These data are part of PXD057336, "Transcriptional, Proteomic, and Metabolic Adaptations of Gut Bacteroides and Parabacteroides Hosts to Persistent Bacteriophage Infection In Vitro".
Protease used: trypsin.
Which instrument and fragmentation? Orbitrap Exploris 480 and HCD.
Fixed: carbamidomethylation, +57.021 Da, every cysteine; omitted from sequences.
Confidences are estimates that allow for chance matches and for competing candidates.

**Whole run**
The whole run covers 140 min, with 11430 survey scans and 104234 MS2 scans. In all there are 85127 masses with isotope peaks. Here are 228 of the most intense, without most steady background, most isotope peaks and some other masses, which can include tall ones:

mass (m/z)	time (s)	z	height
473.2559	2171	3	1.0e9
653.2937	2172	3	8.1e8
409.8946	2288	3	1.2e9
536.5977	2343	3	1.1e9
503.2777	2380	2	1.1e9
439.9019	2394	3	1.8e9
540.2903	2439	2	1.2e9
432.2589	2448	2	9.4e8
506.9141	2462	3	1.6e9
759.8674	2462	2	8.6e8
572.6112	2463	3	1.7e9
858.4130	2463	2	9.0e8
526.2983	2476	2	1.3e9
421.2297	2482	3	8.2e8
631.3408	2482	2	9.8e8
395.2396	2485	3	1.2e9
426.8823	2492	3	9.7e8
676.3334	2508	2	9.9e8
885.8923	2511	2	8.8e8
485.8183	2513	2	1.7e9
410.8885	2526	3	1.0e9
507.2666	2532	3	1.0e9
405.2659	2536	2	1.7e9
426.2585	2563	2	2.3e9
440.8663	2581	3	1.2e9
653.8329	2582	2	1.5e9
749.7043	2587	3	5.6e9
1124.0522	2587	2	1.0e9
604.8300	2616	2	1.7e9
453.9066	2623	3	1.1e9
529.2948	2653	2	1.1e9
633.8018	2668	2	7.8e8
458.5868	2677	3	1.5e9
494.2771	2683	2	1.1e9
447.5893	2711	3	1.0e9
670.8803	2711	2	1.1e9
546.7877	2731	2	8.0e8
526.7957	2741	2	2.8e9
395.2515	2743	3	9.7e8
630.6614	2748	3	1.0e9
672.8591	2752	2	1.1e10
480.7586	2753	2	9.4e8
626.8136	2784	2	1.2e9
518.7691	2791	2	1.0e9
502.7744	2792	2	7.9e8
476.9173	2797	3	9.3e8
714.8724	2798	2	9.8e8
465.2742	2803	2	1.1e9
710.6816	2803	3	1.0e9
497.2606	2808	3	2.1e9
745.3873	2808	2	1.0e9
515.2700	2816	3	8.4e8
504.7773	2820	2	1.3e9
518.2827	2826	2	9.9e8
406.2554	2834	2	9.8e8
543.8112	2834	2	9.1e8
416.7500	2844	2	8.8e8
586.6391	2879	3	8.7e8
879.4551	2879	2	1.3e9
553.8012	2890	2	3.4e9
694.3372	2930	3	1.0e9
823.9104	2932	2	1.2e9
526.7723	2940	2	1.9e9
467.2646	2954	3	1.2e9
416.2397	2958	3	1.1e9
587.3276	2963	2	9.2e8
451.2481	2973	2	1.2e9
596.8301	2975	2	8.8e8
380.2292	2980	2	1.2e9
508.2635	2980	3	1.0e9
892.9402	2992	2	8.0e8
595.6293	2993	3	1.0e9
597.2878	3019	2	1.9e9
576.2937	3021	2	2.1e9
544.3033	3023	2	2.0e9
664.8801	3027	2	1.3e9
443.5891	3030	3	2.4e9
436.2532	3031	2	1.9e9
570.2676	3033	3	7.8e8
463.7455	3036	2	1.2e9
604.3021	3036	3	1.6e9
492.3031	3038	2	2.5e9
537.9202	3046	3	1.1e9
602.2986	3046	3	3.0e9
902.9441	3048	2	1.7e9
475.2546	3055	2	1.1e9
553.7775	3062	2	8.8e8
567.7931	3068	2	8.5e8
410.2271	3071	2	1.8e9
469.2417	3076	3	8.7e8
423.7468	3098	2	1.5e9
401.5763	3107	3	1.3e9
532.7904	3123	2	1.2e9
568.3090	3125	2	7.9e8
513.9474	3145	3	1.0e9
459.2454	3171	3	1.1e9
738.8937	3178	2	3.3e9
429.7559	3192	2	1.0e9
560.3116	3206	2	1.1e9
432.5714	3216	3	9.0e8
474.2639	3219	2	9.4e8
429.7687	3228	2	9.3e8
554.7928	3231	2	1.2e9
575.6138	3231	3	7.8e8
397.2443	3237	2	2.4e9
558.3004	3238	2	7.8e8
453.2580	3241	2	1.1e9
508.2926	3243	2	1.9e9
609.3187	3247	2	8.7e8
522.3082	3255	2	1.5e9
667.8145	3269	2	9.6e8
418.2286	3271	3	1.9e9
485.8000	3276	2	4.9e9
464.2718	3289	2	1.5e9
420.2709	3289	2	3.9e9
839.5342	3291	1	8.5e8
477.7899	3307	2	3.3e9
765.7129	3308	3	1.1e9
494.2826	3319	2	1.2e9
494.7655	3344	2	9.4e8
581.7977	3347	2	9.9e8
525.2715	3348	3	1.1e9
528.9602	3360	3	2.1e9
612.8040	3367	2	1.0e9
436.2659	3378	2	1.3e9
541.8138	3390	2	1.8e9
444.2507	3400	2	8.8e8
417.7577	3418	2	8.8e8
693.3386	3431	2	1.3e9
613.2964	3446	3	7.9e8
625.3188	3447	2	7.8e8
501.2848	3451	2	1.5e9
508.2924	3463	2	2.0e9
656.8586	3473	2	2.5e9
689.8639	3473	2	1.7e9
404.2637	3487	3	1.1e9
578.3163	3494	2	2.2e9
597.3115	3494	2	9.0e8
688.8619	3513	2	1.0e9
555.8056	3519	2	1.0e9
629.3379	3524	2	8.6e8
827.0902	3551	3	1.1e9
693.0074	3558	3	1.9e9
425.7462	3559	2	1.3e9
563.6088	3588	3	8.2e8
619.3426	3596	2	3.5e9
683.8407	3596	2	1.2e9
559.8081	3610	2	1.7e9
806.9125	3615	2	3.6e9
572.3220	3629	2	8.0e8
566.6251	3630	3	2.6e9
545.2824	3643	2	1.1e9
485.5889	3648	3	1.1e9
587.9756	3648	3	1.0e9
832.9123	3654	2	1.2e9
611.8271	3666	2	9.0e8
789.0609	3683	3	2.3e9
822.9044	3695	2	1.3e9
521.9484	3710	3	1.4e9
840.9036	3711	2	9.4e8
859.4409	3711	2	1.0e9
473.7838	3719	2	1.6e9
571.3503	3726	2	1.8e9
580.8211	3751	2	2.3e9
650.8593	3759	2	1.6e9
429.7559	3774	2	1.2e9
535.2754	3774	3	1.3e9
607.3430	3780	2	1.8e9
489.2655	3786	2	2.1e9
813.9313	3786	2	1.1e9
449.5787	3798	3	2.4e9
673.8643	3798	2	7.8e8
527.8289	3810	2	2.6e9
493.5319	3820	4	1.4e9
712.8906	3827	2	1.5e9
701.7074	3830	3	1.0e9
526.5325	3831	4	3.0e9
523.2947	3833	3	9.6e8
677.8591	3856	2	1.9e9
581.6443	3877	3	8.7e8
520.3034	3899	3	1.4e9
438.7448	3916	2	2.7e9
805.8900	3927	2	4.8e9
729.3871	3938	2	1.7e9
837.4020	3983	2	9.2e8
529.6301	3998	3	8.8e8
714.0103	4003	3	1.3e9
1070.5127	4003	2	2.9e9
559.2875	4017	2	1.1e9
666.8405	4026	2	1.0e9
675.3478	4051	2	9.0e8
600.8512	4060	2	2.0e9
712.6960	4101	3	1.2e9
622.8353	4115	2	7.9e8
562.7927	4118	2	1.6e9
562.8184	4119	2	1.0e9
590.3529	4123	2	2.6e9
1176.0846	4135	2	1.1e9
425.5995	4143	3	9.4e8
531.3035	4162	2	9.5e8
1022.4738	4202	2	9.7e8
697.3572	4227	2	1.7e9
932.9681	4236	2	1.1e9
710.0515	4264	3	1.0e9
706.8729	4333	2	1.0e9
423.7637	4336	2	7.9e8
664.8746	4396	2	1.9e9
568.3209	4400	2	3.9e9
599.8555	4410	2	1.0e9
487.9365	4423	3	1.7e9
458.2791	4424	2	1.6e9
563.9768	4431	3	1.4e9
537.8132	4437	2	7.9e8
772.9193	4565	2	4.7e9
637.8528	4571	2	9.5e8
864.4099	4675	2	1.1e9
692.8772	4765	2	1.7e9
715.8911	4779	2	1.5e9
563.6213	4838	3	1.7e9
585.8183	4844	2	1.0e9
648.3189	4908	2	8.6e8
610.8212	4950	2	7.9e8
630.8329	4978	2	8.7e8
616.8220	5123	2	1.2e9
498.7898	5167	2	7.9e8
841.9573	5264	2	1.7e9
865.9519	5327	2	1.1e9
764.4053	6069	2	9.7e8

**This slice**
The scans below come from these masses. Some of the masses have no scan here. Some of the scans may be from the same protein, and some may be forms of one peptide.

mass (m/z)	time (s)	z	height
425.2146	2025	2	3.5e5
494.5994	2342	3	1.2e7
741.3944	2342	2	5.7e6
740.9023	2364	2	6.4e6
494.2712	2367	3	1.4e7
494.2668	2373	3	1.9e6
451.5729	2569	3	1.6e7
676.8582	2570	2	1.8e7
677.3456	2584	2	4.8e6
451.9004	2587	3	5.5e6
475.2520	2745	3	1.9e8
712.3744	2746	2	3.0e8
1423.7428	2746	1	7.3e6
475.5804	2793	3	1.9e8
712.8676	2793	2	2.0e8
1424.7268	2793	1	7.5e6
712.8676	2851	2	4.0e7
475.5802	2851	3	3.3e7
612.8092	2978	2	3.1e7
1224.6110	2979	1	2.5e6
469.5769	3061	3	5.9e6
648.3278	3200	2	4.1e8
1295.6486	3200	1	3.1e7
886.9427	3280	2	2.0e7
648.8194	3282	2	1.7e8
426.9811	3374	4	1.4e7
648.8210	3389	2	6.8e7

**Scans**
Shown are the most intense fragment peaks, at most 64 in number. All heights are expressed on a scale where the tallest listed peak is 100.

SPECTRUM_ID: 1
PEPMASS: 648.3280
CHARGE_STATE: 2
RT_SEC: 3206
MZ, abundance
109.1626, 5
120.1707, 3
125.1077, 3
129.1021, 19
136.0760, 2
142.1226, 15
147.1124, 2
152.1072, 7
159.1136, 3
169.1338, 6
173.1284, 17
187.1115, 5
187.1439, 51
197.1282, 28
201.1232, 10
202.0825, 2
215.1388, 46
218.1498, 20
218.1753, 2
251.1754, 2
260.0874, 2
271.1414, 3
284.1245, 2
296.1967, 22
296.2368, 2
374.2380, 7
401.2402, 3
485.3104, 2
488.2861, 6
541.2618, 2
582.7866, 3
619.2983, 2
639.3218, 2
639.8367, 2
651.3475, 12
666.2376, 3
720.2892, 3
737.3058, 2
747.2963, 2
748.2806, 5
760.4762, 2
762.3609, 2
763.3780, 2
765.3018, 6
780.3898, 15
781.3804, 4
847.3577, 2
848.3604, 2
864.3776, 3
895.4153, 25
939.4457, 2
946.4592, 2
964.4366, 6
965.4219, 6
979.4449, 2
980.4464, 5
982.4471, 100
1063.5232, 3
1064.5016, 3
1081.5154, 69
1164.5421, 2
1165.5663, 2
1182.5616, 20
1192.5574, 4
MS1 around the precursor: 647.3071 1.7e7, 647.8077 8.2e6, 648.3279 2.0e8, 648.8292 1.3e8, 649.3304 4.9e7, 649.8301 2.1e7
Assignment: LTVSDEYNGVKA
Confidence in the match: 99%
From: Large ribosomal subunit protein bL34 (rpmH, A0A139KUG8, Bacteroides intestinalis)
Peak annotations: 136.0760 -> imm. Y, 187.1439 -> a_2, 197.1282 -> b_2-H2O, 201.1232 -> y_2-NH3, 215.1388 -> b_2, 218.1498 -> y_2, 271.1414 -> internal-NGV, 296.1967 -> b_3-H2O, 374.2380 -> y_4, 401.2402 -> b_4, 488.2861 -> y_5, 541.2618 -> y_10 2+, 582.7866 -> y_11-H2O 2+, 639.3218 -> prec-H2O 2+, 651.3475 -> y_6, 780.3898 -> y_7, 895.4153 -> y_8, 964.4366 -> y_9-H2O, 965.4219 -> y_9-NH3, 979.4449 -> b_9, 982.4471 -> y_9, 1081.5154 -> y_10, 1164.5421 -> y_11-H2O, 1182.5616 -> y_11

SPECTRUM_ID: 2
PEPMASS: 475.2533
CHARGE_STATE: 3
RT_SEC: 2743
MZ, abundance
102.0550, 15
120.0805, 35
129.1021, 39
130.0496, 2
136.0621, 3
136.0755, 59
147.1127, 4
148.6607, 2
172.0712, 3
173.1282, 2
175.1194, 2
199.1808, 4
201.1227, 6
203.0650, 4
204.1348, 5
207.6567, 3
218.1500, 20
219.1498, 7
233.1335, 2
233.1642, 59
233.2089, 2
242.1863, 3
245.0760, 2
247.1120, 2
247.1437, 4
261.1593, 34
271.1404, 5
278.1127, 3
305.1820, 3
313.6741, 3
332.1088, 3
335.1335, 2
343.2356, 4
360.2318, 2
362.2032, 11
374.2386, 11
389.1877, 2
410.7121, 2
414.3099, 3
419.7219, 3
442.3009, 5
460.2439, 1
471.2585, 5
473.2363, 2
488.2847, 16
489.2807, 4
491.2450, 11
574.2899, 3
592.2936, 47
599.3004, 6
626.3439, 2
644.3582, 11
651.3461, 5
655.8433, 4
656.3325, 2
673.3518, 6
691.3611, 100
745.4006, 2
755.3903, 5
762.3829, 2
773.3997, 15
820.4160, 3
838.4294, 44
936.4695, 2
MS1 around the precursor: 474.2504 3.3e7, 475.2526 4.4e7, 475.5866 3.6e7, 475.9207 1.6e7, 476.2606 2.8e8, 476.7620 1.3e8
Against scan 1, this peptide measures about 128.10 Da heavier. Shared peaks include that scan's y_2, y_4, y_5 and y_6. Shifted by that mass: that scan's b_2 to 343.2356 (b_3 here).
Assignment: KLTVSDEYNGVKA
Confidence in the match: 99%
From: Large ribosomal subunit protein bL34 (rpmH, A0A139KUG8, Bacteroides intestinalis)
Peak annotations: 102.0550 -> imm. E, 136.0755 -> imm. Y, 201.1227 -> y_2-NH3, 218.1500 -> y_2, 242.1863 -> b_2, 271.1404 -> internal-NGV, 313.6741 -> b_6-H2O 2+, 332.1088 -> internal-SDE, 335.1335 -> internal-YNG, 343.2356 -> b_3, 374.2386 -> y_4, 414.3099 -> a_4, 442.3009 -> b_4, 471.2585 -> y_5-NH3, 488.2847 -> y_5, 626.3439 -> b_6-H2O, 644.3582 -> b_6, 651.3461 -> y_6, 755.3903 -> b_7-H2O, 762.3829 -> y_7-H2O, 773.3997 -> b_7, 936.4695 -> b_8

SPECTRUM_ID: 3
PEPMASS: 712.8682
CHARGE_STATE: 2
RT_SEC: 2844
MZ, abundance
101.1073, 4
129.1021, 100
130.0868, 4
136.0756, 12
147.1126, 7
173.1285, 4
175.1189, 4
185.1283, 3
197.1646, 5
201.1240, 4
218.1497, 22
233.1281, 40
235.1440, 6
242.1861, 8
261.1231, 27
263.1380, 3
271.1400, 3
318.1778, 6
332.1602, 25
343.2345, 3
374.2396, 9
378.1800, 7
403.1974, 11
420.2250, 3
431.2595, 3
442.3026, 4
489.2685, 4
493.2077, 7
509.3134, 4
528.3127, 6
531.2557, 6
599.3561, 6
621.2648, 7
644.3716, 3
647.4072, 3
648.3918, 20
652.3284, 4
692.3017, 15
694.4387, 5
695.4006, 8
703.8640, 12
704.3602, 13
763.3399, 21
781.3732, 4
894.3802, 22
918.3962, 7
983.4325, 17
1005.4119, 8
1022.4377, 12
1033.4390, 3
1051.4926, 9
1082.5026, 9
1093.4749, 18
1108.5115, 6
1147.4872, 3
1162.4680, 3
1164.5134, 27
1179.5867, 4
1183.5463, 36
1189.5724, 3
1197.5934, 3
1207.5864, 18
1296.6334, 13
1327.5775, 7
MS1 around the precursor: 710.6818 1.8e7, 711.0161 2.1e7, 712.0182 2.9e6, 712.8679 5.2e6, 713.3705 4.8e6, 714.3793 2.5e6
Against scan 2, this peptide measures about 0.98 Da heavier. Recurring here: that scan's b_2, b_3, b_4, y_2 and y_4. Moved by the same mass: that scan's y_5 to 489.2685, y_6 to 652.3284.
Assignment: KLTVSDEYN[+0.9840]GVKA
Confidence in the match: 99%
From: Large ribosomal subunit protein bL34 (rpmH, A0A139KUG8, Bacteroides intestinalis)
Peak annotations: 101.1073 -> a_1, 136.0756 -> imm. Y, 201.1240 -> y_2-NH3, 218.1497 -> y_2, 242.1861 -> b_2, 343.2345 -> b_3, 374.2396 -> y_4, 442.3026 -> b_4, 489.2685 -> y_5, 652.3284 -> y_6, 703.8640 -> prec-H2O 2+, 704.3602 -> prec-NH3 2+, 781.3732 -> y_7, 983.4325 -> y_9, 1051.4926 -> b_9, 1082.5026 -> y_10, 1108.5115 -> b_10, 1179.5867 -> a_11, 1183.5463 -> y_11, 1189.5724 -> b_11-H2O, 1207.5864 -> b_11, 1296.6334 -> y_12

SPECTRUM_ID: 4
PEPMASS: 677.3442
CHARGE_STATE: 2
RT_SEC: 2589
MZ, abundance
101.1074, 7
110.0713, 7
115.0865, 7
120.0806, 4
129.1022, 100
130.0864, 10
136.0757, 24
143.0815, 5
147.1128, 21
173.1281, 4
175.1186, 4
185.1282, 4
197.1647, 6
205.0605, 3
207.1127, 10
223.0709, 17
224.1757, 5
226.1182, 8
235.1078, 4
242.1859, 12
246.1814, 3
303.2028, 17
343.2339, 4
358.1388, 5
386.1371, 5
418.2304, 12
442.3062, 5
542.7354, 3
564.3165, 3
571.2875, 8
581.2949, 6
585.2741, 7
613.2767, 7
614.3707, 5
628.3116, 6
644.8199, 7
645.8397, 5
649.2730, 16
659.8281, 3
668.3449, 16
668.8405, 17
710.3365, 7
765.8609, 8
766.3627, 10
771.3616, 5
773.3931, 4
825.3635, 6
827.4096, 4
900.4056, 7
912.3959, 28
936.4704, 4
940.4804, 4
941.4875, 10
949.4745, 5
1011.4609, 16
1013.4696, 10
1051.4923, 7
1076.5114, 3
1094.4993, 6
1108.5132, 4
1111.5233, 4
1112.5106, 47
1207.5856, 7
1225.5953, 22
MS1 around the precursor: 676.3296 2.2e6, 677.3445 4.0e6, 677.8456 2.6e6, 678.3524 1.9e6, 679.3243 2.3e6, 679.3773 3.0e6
Relative to scan 3, this peptide measures about 71.05 Da lighter. Shared peaks include scan 3's b_2, b_3, b_4, b_9, b_10 and b_11. Moved by the same mass: that scan's y_5 to 418.2304 (y_4 here), y_6 to 581.2949 (y_5 here), y_7 to 710.3365 (y_6 here), y_9 to 912.3959 (y_8 here), y_10 to 1011.4609 (y_9 here).
Assignment: KLTVSDEYN[+0.9840]GVK
Confidence in the match: 99%
From: Large ribosomal subunit protein bL34 (rpmH, A0A139KUG8, Bacteroides intestinalis)
Peak annotations: 101.1074 -> a_1, 129.1022 -> y_1-H2O, 130.0864 -> y_1-NH3, 136.0757 -> imm. Y, 147.1128 -> y_1, 224.1757 -> b_2-H2O, 242.1859 -> b_2, 246.1814 -> y_2, 303.2028 -> y_3, 343.2339 -> b_3, 418.2304 -> y_4, 442.3062 -> b_4, 581.2949 -> y_5, 668.3449 -> prec-H2O 2+, 668.8405 -> prec-NH3 2+, 710.3365 -> y_6, 825.3635 -> y_7, 912.3959 -> y_8, 936.4704 -> b_8, 1011.4609 -> y_9, 1051.4923 -> b_9, 1094.4993 -> y_10-H2O, 1108.5132 -> b_10, 1112.5106 -> y_10, 1207.5856 -> b_11, 1225.5953 -> y_11

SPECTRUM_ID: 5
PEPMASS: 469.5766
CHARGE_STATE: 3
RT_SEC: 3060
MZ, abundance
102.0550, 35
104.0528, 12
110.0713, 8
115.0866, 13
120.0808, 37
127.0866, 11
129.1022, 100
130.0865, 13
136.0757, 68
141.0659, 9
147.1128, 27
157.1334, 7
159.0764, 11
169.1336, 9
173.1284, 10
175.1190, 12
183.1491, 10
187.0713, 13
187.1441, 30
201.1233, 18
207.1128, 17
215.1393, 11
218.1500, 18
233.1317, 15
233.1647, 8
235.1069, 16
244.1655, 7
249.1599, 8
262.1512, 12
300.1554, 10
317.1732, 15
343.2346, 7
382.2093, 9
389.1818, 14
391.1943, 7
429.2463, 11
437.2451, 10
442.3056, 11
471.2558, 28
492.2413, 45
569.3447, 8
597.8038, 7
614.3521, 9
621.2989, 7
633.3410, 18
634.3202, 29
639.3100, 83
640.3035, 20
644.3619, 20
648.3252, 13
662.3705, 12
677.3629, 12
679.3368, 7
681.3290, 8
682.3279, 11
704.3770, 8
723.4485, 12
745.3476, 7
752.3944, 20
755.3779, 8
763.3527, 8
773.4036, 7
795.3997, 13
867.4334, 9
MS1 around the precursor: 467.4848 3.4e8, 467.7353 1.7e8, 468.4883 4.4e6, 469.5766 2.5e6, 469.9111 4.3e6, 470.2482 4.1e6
Compared with scan 2, the neutral mass is about 17.03 Da lighter. The peaks in common include scan 2's b_3, b_4, b_6, b_7 and y_2. Shifted by that mass: scan 2's y_5 to 471.2558, y_6 to 634.3202.
Assignment: KLTVSDEYN[-17.0265]GVKA
Confidence in the match: 70%
From: Large ribosomal subunit protein bL34 (rpmH, A0A139KUG8, Bacteroides intestinalis), if the peptide is right
Peak annotations: 102.0550 -> imm. E, 136.0757 -> imm. Y, 201.1233 -> y_2-NH3, 218.1500 -> y_2, 343.2346 -> b_3, 382.2093 -> internal-N[-17.0265]GVK, 389.1818 -> y_11 3+, 442.3056 -> b_4, 471.2558 -> y_5, 634.3202 -> y_6, 644.3619 -> b_6, 745.3476 -> y_7-H2O, 773.4036 -> b_7

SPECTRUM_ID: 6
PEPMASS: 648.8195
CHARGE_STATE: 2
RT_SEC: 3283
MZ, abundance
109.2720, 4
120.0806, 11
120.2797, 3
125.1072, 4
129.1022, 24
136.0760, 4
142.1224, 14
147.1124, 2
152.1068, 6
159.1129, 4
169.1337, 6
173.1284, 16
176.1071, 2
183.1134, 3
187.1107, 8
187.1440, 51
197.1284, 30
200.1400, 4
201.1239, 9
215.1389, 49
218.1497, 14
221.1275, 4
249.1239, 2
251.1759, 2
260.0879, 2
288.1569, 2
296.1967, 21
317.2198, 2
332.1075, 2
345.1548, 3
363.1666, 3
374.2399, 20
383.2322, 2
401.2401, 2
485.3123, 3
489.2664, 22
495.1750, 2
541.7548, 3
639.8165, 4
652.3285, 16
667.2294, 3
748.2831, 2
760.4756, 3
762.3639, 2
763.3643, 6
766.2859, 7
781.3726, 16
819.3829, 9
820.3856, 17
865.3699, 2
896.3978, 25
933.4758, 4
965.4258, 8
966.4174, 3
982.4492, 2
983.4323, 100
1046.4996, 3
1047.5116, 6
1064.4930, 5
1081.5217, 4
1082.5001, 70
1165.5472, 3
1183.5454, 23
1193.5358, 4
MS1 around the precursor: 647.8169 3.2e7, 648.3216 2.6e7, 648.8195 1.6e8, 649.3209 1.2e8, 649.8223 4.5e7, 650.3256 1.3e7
Against scan 1, this peptide measures about 0.98 Da heavier. Shared peaks include that scan's b_2, b_4, y_2 and y_4. Moved by the same mass: that scan's y_5 to 489.2664, y_6 to 652.3285, y_7 to 781.3726, y_8 to 896.3978, y_9 to 983.4323.
Assignment: LTVSDEYN[+0.9840]GVKA
Confidence in the match: 99%
From: Large ribosomal subunit protein bL34 (rpmH, A0A139KUG8, Bacteroides intestinalis)
Peak annotations: 136.0760 -> imm. Y, 187.1440 -> a_2, 197.1284 -> b_2-H2O, 200.1400 -> y_2-H2O, 201.1239 -> y_2-NH3, 215.1389 -> b_2, 218.1497 -> y_2, 288.1569 -> internal-TVS, 296.1967 -> b_3-H2O, 317.2198 -> y_3, 332.1075 -> internal-SDE, 374.2399 -> y_4, 383.2322 -> b_4-H2O, 401.2401 -> b_4, 489.2664 -> y_5, 495.1750 -> internal-SDEY, 541.7548 -> y_10 2+, 639.8165 -> prec-H2O 2+, 652.3285 -> y_6, 763.3643 -> y_7-H2O, 781.3726 -> y_7, 896.3978 -> y_8, 965.4258 -> y_9-H2O, 983.4323 -> y_9, 1064.4930 -> y_10-H2O, 1082.5001 -> y_10, 1165.5472 -> y_11-H2O, 1183.5454 -> y_11

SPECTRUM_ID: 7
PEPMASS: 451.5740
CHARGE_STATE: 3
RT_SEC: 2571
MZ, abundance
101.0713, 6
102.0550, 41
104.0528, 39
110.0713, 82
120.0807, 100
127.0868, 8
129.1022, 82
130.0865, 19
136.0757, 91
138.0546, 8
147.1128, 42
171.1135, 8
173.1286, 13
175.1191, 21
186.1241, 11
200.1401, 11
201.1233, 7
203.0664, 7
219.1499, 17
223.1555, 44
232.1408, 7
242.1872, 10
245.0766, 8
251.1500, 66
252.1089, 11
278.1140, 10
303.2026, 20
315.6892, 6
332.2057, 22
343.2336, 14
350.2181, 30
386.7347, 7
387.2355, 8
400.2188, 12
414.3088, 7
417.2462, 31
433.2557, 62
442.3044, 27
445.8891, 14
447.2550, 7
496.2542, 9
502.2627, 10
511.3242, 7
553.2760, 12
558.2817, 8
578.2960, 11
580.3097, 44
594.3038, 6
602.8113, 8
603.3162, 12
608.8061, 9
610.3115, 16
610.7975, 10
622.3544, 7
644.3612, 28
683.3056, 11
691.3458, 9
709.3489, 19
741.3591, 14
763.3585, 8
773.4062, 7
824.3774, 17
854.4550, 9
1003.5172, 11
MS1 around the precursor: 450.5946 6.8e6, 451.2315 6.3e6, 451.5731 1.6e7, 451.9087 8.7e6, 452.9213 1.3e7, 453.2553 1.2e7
Relative to scan 4, this peptide measures about 0.97 Da lighter. Recurring here: scan 4's b_2, b_3, b_4, y_1 and y_3. Shifted by that mass: that scan's y_4 to 417.2462, y_5 to 580.3097, y_6 to 709.3489, y_7 to 824.3774.
Assignment: KLTVSDEYNGVK
Confidence in the match: 99%
From: Large ribosomal subunit protein bL34 (rpmH, A0A139KUG8, Bacteroides intestinalis)
Peak annotations: 102.0550 -> imm. E, 129.1022 -> y_1-H2O, 130.0865 -> y_1-NH3, 136.0757 -> imm. Y, 147.1128 -> y_1, 242.1872 -> b_2, 303.2026 -> y_3, 343.2336 -> b_3, 400.2188 -> y_4-NH3, 414.3088 -> a_4, 417.2462 -> y_4, 442.3044 -> b_4, 511.3242 -> b_5-H2O, 580.3097 -> y_5, 644.3612 -> b_6, 691.3458 -> y_6-H2O, 709.3489 -> y_6, 773.4062 -> b_7, 824.3774 -> y_7

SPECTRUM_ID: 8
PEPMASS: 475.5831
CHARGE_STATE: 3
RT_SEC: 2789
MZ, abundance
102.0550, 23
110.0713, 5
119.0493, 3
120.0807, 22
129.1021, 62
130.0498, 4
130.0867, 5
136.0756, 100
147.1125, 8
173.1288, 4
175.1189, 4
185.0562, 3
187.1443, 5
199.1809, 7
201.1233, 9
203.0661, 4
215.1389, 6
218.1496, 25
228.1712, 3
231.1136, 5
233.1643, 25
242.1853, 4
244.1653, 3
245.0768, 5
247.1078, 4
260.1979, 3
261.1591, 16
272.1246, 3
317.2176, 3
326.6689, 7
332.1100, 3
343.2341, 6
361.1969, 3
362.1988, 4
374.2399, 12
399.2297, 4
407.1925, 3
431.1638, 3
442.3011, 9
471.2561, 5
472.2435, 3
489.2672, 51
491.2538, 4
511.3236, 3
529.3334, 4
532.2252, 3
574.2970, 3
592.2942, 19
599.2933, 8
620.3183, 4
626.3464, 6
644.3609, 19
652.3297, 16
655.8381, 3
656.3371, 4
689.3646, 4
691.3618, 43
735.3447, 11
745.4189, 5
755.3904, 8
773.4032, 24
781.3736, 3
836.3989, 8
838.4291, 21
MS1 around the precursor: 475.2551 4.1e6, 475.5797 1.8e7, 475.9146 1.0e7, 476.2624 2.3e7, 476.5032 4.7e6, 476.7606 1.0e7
Same neutral mass as scan 3, at another charge. Recurring here: scan 3's b_2, b_3, b_4, y_2, y_4, y_5, y_6 and y_7.
Assignment: KLTVSDEYN[+0.9840]GVKA
Confidence in the match: 99%
From: Large ribosomal subunit protein bL34 (rpmH, A0A139KUG8, Bacteroides intestinalis)
Peak annotations: 102.0550 -> imm. E, 136.0756 -> imm. Y, 185.0562 -> internal-SD-H2O, 187.1443 -> internal-LT-CO, 201.1233 -> y_2-NH3, 203.0661 -> internal-SD, 215.1389 -> internal-LT, 218.1496 -> y_2, 228.1712 -> internal-VK, 242.1853 -> b_2, 245.0768 -> internal-DE, 272.1246 -> internal-N[+0.9840]GV, 317.2176 -> y_3, 326.6689 -> y_6 2+, 332.1100 -> internal-SDE, 343.2341 -> b_3, 374.2399 -> y_4, 442.3011 -> b_4, 472.2435 -> y_5-NH3, 489.2672 -> y_5, 511.3236 -> b_5-H2O, 529.3334 -> b_5, 626.3464 -> b_6-H2O, 644.3609 -> b_6, 652.3297 -> y_6, 755.3904 -> b_7-H2O, 773.4032 -> b_7, 781.3736 -> y_7

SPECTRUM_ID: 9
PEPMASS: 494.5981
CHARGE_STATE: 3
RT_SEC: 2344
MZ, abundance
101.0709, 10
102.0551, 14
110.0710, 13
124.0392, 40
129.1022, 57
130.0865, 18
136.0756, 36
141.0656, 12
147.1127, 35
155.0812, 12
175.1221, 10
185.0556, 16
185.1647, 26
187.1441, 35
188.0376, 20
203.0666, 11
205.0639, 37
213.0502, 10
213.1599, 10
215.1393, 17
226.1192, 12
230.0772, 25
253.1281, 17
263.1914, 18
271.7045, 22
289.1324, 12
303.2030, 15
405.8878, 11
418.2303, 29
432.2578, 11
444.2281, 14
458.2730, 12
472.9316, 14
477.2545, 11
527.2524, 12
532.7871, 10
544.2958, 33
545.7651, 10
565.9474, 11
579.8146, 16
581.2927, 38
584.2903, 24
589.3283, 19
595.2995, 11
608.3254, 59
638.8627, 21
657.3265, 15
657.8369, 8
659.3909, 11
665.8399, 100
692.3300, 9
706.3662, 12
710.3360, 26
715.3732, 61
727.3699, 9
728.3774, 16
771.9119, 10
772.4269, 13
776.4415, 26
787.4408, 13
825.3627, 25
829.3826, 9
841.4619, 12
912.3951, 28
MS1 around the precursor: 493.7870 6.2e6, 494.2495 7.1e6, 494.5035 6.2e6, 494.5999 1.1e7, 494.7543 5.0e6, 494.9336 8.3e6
Relative to scan 4, the neutral mass is about 128.10 Da heavier. Shared peaks include scan 4's y_1, y_3, y_4, y_5, y_6, y_7 and y_8.
Assignment: KKLTVSDEYN[+0.9840]GVK
Confidence in the match: 99%
From: Large ribosomal subunit protein bL34 (rpmH, A0A139KUG8, Bacteroides intestinalis)
Peak annotations: 102.0551 -> imm. E, 129.1022 -> b_2 2+, 130.0865 -> y_1-NH3, 136.0756 -> imm. Y, 147.1127 -> y_1, 303.2030 -> y_3, 418.2303 -> y_4, 532.7871 -> b_9 2+, 581.2927 -> y_5, 692.3300 -> y_6-H2O, 710.3360 -> y_6, 825.3627 -> y_7, 912.3951 -> y_8

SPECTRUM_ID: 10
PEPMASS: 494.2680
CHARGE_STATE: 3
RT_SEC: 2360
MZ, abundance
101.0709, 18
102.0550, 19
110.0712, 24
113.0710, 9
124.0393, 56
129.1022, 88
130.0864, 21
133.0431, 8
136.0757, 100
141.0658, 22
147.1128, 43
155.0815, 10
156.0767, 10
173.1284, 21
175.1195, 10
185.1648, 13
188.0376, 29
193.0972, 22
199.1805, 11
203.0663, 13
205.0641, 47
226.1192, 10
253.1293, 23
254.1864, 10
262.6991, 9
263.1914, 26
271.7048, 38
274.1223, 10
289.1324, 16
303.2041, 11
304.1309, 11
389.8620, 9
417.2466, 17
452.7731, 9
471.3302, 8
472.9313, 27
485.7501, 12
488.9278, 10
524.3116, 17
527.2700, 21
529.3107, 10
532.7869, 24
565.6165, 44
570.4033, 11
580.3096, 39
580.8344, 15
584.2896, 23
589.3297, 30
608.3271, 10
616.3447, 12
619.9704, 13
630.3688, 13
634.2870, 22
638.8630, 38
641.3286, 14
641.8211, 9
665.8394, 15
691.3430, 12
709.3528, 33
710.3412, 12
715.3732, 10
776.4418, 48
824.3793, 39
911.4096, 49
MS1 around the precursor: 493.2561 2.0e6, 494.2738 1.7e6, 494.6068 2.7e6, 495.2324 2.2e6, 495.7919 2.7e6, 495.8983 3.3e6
Compared with scan 9, the neutral mass is about 0.99 Da lighter. Recurring here: scan 9's b_2 2+, b_9 2+, y_1 and y_3. Shifted by that mass: that scan's y_4 to 417.2466, y_5 to 580.3096, y_6 to 709.3528, y_7 to 824.3793, y_8 to 911.4096.
Assignment: KKLTVSDEYNGVK
Confidence in the match: 90%
From: Large ribosomal subunit protein bL34 (rpmH, A0A139KUG8, Bacteroides intestinalis)
Peak annotations: 102.0550 -> imm. E, 129.1022 -> b_2 2+, 130.0864 -> y_1-NH3, 136.0757 -> imm. Y, 147.1128 -> y_1, 303.2041 -> y_3, 417.2466 -> y_4, 471.3302 -> b_4, 532.7869 -> b_9 2+, 570.4033 -> b_5, 580.3096 -> y_5, 691.3430 -> y_6-H2O, 709.3528 -> y_6, 824.3793 -> y_7, 911.4096 -> y_8

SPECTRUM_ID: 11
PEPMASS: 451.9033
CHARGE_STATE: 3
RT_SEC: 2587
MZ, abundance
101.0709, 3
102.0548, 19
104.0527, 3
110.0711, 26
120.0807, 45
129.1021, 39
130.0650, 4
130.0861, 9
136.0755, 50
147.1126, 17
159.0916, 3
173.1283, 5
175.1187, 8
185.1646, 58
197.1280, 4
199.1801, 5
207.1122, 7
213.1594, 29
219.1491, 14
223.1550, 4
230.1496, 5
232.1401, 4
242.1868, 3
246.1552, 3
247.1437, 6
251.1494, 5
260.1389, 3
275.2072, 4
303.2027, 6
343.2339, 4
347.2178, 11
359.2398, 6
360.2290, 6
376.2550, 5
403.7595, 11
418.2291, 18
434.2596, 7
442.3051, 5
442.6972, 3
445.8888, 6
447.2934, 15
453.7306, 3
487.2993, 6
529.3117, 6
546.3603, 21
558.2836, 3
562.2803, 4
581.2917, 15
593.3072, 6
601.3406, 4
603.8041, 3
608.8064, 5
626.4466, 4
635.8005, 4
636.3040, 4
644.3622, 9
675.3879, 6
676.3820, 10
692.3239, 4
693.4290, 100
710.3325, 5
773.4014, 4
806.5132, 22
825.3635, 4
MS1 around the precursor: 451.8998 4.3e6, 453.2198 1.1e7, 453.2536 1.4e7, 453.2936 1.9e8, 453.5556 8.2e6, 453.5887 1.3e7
Same neutral mass as scan 4, at another charge and at about the same time. Recurring here: scan 4's b_3, b_4, y_1, y_3, y_4, y_5, y_6 and y_7.
Assignment: KLTVSDEYN[+0.9840]GVK
Confidence in the match: 99%
From: Large ribosomal subunit protein bL34 (rpmH, A0A139KUG8, Bacteroides intestinalis)
Peak annotations: 102.0548 -> imm. E, 129.1021 -> y_1-H2O, 130.0861 -> y_1-NH3, 136.0755 -> imm. Y, 147.1126 -> y_1, 242.1868 -> b_2, 303.2027 -> y_3, 343.2339 -> b_3, 418.2291 -> y_4, 442.3051 -> b_4, 581.2917 -> y_5, 644.3622 -> b_6, 692.3239 -> y_6-H2O, 710.3325 -> y_6, 773.4014 -> b_7, 825.3635 -> y_7

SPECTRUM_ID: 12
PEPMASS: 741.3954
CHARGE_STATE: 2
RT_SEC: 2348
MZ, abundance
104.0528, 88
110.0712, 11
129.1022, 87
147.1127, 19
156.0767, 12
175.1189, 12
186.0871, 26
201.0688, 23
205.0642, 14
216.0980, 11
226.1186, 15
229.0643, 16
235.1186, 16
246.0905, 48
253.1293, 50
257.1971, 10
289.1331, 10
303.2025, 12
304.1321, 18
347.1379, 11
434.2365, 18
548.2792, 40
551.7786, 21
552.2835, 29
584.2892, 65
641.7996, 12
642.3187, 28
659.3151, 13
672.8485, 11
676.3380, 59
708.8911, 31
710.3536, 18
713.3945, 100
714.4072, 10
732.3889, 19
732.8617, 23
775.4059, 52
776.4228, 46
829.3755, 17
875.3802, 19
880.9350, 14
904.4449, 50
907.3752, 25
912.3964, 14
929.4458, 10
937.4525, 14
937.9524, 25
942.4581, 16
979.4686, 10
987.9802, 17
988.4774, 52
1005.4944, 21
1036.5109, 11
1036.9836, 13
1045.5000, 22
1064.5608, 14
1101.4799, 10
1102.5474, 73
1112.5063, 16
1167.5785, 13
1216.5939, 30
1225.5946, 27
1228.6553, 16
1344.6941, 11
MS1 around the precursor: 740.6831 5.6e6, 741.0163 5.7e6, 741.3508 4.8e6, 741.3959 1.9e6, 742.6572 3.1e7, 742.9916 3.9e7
Same neutral mass as scan 9, at another charge and at about the same time. The peaks in common include that scan's y_1, y_3 and y_8.
Assignment: KKLTVSDEYN[+0.9840]GVK
Confidence in the match: 75%
From: Large ribosomal subunit protein bL34 (rpmH, A0A139KUG8, Bacteroides intestinalis), if the peptide is right
Peak annotations: 129.1022 -> y_1-H2O, 147.1127 -> y_1, 257.1971 -> b_2, 303.2025 -> y_3, 732.3889 -> prec-H2O 2+, 912.3964 -> y_8, 1064.5608 -> b_9, 1112.5063 -> y_10, 1225.5946 -> y_11

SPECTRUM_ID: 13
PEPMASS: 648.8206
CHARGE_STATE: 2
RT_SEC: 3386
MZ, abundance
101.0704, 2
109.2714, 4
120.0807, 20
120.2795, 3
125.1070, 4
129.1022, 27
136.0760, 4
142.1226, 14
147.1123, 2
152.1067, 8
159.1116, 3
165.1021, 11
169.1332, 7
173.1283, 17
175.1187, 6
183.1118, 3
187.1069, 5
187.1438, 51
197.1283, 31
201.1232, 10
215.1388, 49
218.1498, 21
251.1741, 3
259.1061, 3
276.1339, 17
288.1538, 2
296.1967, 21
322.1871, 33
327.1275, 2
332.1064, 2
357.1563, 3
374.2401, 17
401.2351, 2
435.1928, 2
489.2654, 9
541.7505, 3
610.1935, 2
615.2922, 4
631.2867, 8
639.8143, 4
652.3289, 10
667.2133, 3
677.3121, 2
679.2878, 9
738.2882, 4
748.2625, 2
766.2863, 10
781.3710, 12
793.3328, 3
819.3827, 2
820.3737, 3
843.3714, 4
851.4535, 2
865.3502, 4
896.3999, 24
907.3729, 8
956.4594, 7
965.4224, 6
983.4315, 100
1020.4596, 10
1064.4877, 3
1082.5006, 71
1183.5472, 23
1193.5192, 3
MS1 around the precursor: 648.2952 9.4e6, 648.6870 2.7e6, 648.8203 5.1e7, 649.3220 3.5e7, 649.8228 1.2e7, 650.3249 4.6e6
Same precursor as scan 6, but 2 min later. The peaks in common include scan 6's y_5, y_6, y_7, y_8, y_9, y_10, y_10 2+ and y_11.
Assignment: LTVSDEYN[+0.9840]GVKA
Confidence in the match: 99%
From: Large ribosomal subunit protein bL34 (rpmH, A0A139KUG8, Bacteroides intestinalis)
Peak annotations: 136.0760 -> imm. Y, 159.1116 -> internal-VS-CO, 187.1069 -> internal-VS, 187.1438 -> a_2, 197.1283 -> b_2-H2O, 201.1232 -> y_2-NH3, 215.1388 -> b_2, 218.1498 -> y_2, 288.1538 -> internal-TVS, 296.1967 -> b_3-H2O, 332.1064 -> internal-SDE, 374.2401 -> y_4, 401.2351 -> b_4, 489.2654 -> y_5, 541.7505 -> y_10 2+, 639.8143 -> prec-H2O 2+, 652.3289 -> y_6, 781.3710 -> y_7, 896.3999 -> y_8, 965.4224 -> y_9-H2O, 983.4315 -> y_9, 1064.4877 -> y_10-H2O, 1082.5006 -> y_10, 1183.5472 -> y_11

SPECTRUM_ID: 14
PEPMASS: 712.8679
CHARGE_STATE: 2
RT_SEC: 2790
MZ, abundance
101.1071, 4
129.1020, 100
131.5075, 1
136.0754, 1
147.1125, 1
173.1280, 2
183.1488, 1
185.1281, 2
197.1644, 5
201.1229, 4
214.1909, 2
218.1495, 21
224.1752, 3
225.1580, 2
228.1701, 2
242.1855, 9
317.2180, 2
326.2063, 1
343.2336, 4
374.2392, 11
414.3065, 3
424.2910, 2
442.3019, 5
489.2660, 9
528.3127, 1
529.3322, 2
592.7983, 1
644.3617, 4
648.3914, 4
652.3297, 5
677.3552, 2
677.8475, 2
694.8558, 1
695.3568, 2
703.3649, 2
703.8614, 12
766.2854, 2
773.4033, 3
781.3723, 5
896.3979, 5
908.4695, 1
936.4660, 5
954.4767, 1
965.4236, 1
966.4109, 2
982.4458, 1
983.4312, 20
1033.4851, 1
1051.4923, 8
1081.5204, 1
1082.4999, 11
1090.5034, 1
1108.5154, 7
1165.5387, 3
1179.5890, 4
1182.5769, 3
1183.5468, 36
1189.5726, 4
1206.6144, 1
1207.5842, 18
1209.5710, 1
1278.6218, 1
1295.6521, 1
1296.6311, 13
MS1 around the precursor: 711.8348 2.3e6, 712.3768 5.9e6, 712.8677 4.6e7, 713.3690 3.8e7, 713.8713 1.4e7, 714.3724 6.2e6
Same precursor as scan 3. The peaks in common include that scan's y_4, y_5, y_6, y_7, y_9, y_10, y_11 and y_12.
Assignment: KLTVSDEYN[+0.9840]GVKA
Confidence in the match: 99%
From: Large ribosomal subunit protein bL34 (rpmH, A0A139KUG8, Bacteroides intestinalis)
Peak annotations: 101.1071 -> a_1, 136.0754 -> imm. Y, 201.1229 -> y_2-NH3, 214.1909 -> a_2, 218.1495 -> y_2, 224.1752 -> b_2-H2O, 225.1580 -> b_2-NH3, 228.1701 -> internal-VK, 242.1855 -> b_2, 317.2180 -> y_3, 326.2063 -> b_3-NH3, 343.2336 -> b_3, 374.2392 -> y_4, 414.3065 -> a_4, 424.2910 -> b_4-H2O, 442.3019 -> b_4, 489.2660 -> y_5, 529.3322 -> b_5, 644.3617 -> b_6, 652.3297 -> y_6, 703.8614 -> prec-H2O 2+, 773.4033 -> b_7, 781.3723 -> y_7, 896.3979 -> y_8, 908.4695 -> a_8, 936.4660 -> b_8, 965.4236 -> y_9-H2O, 966.4109 -> y_9-NH3, 983.4312 -> y_9, 1033.4851 -> b_9-H2O, 1051.4923 -> b_9, 1082.4999 -> y_10, 1090.5034 -> b_10-H2O, 1108.5154 -> b_10, 1165.5387 -> y_11-H2O, 1179.5890 -> a_11, 1183.5468 -> y_11, 1189.5726 -> b_11-H2O, 1207.5842 -> b_11, 1278.6218 -> y_12-H2O, 1296.6311 -> y_12

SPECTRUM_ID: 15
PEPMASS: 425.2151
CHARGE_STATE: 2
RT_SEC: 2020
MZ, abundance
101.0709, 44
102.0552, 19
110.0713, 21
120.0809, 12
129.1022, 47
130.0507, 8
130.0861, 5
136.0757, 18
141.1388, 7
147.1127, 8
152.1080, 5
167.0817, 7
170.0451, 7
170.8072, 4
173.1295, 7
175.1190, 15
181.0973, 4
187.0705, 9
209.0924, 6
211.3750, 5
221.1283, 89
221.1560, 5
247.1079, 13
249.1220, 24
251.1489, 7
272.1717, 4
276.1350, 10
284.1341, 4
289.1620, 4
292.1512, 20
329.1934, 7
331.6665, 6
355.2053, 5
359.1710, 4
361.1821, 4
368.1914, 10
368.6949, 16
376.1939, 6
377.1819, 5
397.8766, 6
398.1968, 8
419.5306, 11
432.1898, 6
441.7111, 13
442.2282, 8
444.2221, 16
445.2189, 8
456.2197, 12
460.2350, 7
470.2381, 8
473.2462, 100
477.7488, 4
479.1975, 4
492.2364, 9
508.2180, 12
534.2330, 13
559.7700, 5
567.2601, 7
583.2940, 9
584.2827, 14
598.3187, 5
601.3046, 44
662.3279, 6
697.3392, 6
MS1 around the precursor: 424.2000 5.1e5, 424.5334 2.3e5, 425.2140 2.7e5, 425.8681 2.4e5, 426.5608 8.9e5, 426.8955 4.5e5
Assignment: TFQPSNR
Confidence in the match: 99%
From: Large ribosomal subunit protein bL34 (rpmH, A0A139KUG8, Bacteroides intestinalis)
Peak annotations: 101.0709 -> imm. Q, 120.0809 -> imm. F, 175.1190 -> y_1, 221.1283 -> a_2, 249.1220 -> b_2, 276.1350 -> internal-FQ, 289.1620 -> y_2, 292.1512 -> y_5-H2O 2+, 359.1710 -> b_3-H2O, 376.1939 -> y_3, 377.1819 -> b_3, 456.2197 -> b_4-H2O, 473.2462 -> y_4, 583.2940 -> y_5-H2O, 584.2827 -> y_5-NH3, 601.3046 -> y_5

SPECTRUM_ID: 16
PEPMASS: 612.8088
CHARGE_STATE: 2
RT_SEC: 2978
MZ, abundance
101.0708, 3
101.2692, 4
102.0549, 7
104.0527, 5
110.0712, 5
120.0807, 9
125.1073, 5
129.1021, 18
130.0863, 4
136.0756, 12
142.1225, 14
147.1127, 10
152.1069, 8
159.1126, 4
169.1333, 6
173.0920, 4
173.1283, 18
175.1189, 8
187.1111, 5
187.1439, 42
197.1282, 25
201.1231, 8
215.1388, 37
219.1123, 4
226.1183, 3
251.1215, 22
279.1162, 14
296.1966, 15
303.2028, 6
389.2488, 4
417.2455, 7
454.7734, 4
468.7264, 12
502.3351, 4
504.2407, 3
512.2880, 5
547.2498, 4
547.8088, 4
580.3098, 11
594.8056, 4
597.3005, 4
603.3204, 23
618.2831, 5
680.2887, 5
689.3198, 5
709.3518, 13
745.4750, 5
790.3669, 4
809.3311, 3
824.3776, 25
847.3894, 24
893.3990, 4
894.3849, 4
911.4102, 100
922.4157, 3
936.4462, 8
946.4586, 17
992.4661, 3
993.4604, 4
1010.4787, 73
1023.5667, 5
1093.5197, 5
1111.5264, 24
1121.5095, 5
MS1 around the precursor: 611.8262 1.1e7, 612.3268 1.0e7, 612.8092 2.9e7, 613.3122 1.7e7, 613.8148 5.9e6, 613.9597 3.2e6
Compared with scan 1, the neutral mass is about 71.04 Da lighter. Recurring here: that scan's b_2. Moved by the same mass: that scan's y_2 to 147.1127 (y_1 here), y_4 to 303.2028 (y_3 here), y_5 to 417.2455 (y_4 here), y_6 to 580.3098 (y_5 here), y_7 to 709.3518 (y_6 here).
Assignment: LTVSDEYNGVK
Confidence in the match: 99%
From: Large ribosomal subunit protein bL34 (rpmH, A0A139KUG8, Bacteroides intestinalis)
Peak annotations: 102.0549 -> imm. E, 129.1021 -> y_1-H2O, 130.0863 -> y_1-NH3, 136.0756 -> imm. Y, 147.1127 -> y_1, 173.1283 -> internal-TV-CO, 187.1439 -> a_2, 197.1282 -> b_2-H2O, 201.1231 -> internal-TV, 215.1388 -> b_2, 296.1966 -> b_3-H2O, 303.2028 -> y_3, 417.2455 -> y_4, 580.3098 -> y_5, 709.3518 -> y_6, 790.3669 -> b_7-H2O, 824.3776 -> y_7, 893.3990 -> y_8-H2O, 894.3849 -> y_8-NH3, 911.4102 -> y_8, 922.4157 -> b_8, 992.4661 -> y_9-H2O, 993.4604 -> y_9-NH3, 1010.4787 -> y_9, 1093.5197 -> y_10-H2O, 1111.5264 -> y_10
Looks chimeric with: MFVGTAAQEDR (2+), giving 175.1189 -> y_1, 279.1162 -> b_2, 547.2498 -> y_4, 618.2831 -> y_5, 689.3198 -> y_6, 847.3894 -> y_8, 946.4586 -> y_9

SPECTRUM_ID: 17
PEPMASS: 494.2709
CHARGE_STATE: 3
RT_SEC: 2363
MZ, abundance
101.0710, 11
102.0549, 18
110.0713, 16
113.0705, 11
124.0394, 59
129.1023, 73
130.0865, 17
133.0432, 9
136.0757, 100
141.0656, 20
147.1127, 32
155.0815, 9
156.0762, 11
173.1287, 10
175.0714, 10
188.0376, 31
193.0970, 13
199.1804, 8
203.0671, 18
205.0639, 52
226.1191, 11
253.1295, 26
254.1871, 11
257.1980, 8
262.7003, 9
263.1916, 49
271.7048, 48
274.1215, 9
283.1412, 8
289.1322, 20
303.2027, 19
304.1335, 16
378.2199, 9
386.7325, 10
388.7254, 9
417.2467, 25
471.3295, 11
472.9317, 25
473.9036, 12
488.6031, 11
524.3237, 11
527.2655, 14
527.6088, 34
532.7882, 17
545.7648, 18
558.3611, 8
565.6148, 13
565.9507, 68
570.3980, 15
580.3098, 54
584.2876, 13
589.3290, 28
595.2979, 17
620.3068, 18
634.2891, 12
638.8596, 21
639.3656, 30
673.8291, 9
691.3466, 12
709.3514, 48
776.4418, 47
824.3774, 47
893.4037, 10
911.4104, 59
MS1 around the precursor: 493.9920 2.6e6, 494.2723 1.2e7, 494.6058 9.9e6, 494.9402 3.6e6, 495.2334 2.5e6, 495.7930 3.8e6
Same precursor as scan 10 and at about the same time. Shared peaks include that scan's b_9 2+, y_1, y_3, y_4, y_5, y_6, y_7 and y_8.
Assignment: KKLTVSDEYNGVK
Confidence in the match: 99%
From: Large ribosomal subunit protein bL34 (rpmH, A0A139KUG8, Bacteroides intestinalis)
Peak annotations: 102.0549 -> imm. E, 129.1023 -> b_2 2+, 130.0865 -> y_1-NH3, 136.0757 -> imm. Y, 147.1127 -> y_1, 257.1980 -> b_2, 303.2027 -> y_3, 378.2199 -> b_7-NH3 2+, 386.7325 -> b_7 2+, 417.2467 -> y_4, 471.3295 -> b_4, 532.7882 -> b_9 2+, 570.3980 -> b_5, 580.3098 -> y_5, 691.3466 -> y_6-H2O, 709.3514 -> y_6, 824.3774 -> y_7, 893.4037 -> y_8-H2O, 911.4104 -> y_8

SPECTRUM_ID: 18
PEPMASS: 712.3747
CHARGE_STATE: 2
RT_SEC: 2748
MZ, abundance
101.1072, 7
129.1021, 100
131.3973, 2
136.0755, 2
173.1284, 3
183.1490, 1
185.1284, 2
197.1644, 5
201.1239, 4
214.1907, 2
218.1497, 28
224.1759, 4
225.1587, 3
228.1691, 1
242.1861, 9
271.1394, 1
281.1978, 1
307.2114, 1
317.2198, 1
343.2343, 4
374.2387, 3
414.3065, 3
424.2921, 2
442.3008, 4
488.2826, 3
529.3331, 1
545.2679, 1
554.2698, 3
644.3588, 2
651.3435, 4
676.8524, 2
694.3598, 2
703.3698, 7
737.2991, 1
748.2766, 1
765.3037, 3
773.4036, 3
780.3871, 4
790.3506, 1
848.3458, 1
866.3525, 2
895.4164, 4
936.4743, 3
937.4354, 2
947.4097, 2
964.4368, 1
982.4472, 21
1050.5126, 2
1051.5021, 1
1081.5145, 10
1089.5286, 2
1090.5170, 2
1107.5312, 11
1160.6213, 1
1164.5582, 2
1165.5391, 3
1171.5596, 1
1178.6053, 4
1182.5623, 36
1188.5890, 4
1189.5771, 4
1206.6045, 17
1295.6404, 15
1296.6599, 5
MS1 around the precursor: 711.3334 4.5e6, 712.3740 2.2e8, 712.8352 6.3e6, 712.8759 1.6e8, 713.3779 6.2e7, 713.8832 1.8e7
The same neutral mass as scan 2, at another charge and at about the same time. Shared peaks include that scan's b_4, b_6, b_7, b_8, y_2, y_4, y_5 and y_6.
Assignment: KLTVSDEYNGVKA
Confidence in the match: 99%
From: Large ribosomal subunit protein bL34 (rpmH, A0A139KUG8, Bacteroides intestinalis)
Peak annotations: 101.1072 -> a_1, 136.0755 -> imm. Y, 201.1239 -> y_2-NH3, 214.1907 -> a_2, 218.1497 -> y_2, 224.1759 -> b_2-H2O, 225.1587 -> b_2-NH3, 228.1691 -> internal-VK, 242.1861 -> b_2, 271.1394 -> internal-NGV, 317.2198 -> y_3, 343.2343 -> b_3, 374.2387 -> y_4, 414.3065 -> a_4, 424.2921 -> b_4-H2O, 442.3008 -> b_4, 488.2826 -> y_5, 529.3331 -> b_5, 545.2679 -> b_10-H2O 2+, 554.2698 -> b_10 2+, 644.3588 -> b_6, 651.3435 -> y_6, 703.3698 -> prec-H2O 2+, 773.4036 -> b_7, 780.3871 -> y_7, 895.4164 -> y_8, 936.4743 -> b_8, 964.4368 -> y_9-H2O, 982.4472 -> y_9, 1050.5126 -> b_9, 1081.5145 -> y_10, 1089.5286 -> b_10-H2O, 1107.5312 -> b_10, 1164.5582 -> y_11-H2O, 1165.5391 -> y_11-NH3, 1178.6053 -> a_11, 1182.5623 -> y_11, 1188.5890 -> b_11-H2O, 1189.5771 -> b_11-NH3, 1206.6045 -> b_11, 1295.6404 -> y_12

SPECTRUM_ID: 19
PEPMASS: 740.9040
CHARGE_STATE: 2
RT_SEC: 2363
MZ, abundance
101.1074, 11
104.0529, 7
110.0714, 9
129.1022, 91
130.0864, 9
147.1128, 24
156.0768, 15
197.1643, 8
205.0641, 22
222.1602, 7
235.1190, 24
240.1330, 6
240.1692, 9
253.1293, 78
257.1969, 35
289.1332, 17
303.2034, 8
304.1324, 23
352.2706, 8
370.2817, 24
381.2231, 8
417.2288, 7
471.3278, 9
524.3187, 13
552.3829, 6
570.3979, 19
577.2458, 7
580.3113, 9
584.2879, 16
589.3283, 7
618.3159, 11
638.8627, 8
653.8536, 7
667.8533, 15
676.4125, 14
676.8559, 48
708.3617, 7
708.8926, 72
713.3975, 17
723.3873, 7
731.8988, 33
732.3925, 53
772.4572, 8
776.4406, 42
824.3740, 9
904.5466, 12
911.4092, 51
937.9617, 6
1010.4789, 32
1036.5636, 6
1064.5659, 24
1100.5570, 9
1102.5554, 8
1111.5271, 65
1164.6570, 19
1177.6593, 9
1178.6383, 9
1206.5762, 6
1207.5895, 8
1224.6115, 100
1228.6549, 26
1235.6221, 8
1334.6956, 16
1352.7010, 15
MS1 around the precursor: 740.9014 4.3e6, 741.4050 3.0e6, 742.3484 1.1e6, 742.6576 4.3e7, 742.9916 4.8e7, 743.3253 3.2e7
Same neutral mass as scan 17, in a different charge state and at about the same time. Recurring here: that scan's b_2, b_4, b_5, y_1, y_3, y_5, y_7 and y_8.
Assignment: KKLTVSDEYNGVK
Confidence in the match: 99%
From: Large ribosomal subunit protein bL34 (rpmH, A0A139KUG8, Bacteroides intestinalis)
Peak annotations: 101.1074 -> a_1, 129.1022 -> y_1-H2O, 130.0864 -> y_1-NH3, 147.1128 -> y_1, 240.1692 -> b_2-NH3, 257.1969 -> b_2, 303.2034 -> y_3, 352.2706 -> b_3-H2O, 370.2817 -> b_3, 471.3278 -> b_4, 552.3829 -> b_5-H2O, 570.3979 -> b_5, 580.3113 -> y_5, 618.3159 -> b_11 2+, 667.8533 -> b_12 2+, 676.8559 -> y_12 2+, 731.8988 -> prec-H2O 2+, 732.3925 -> prec-NH3 2+, 772.4572 -> b_7, 824.3740 -> y_7, 911.4092 -> y_8, 1010.4789 -> y_9, 1036.5636 -> a_9, 1064.5659 -> b_9, 1111.5271 -> y_10, 1207.5895 -> y_11-NH3, 1224.6115 -> y_11, 1235.6221 -> b_11, 1334.6956 -> b_12, 1352.7010 -> y_12

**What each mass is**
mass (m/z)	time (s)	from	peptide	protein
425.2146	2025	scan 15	TFQPSNR	rpmH
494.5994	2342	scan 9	KKLTVSDEYN[+0.9840]GVK	rpmH
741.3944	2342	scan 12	KKLTVSDEYN[+0.9840]GVK (uncertain)	rpmH, if the peptide is right
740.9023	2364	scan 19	KKLTVSDEYNGVK	rpmH
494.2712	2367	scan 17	KKLTVSDEYNGVK	rpmH
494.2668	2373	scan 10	KKLTVSDEYNGVK	rpmH
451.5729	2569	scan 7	KLTVSDEYNGVK	rpmH
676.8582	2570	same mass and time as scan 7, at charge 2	KLTVSDEYNGVK	rpmH
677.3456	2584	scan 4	KLTVSDEYN[+0.9840]GVK	rpmH
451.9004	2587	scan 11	KLTVSDEYN[+0.9840]GVK	rpmH
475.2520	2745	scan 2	KLTVSDEYNGVKA	rpmH
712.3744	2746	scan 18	KLTVSDEYNGVKA	rpmH
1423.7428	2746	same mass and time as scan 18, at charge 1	KLTVSDEYNGVKA	rpmH
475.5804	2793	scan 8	KLTVSDEYN[+0.9840]GVKA	rpmH
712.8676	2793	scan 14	KLTVSDEYN[+0.9840]GVKA	rpmH
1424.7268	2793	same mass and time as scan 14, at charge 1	KLTVSDEYN[+0.9840]GVKA	rpmH
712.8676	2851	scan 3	KLTVSDEYN[+0.9840]GVKA	rpmH
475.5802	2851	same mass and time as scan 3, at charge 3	KLTVSDEYN[+0.9840]GVKA	rpmH
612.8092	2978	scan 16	LTVSDEYNGVK	rpmH
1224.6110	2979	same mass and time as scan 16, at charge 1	LTVSDEYNGVK	rpmH
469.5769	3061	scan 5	KLTVSDEYN[-17.0265]GVKA (uncertain)	rpmH, if the peptide is right
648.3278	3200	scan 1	LTVSDEYNGVKA	rpmH
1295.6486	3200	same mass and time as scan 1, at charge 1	LTVSDEYNGVKA	rpmH
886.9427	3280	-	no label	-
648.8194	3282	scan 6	LTVSDEYN[+0.9840]GVKA	rpmH
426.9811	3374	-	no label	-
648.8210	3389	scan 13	LTVSDEYN[+0.9840]GVKA	rpmH

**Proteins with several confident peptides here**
- Scans 1, 2, 3, 4, 6, 7, 8, 9, 10, 11, 13, 14, 15, 16, 17, 18 and 19: 6 peptides of Large ribosomal subunit protein bL34 (rpmH, A0A139KUG8, Bacteroides intestinalis). These scans cover residues 4-10 and 40-53 of its 53 residues. Scans 5 and 12 may belong here too.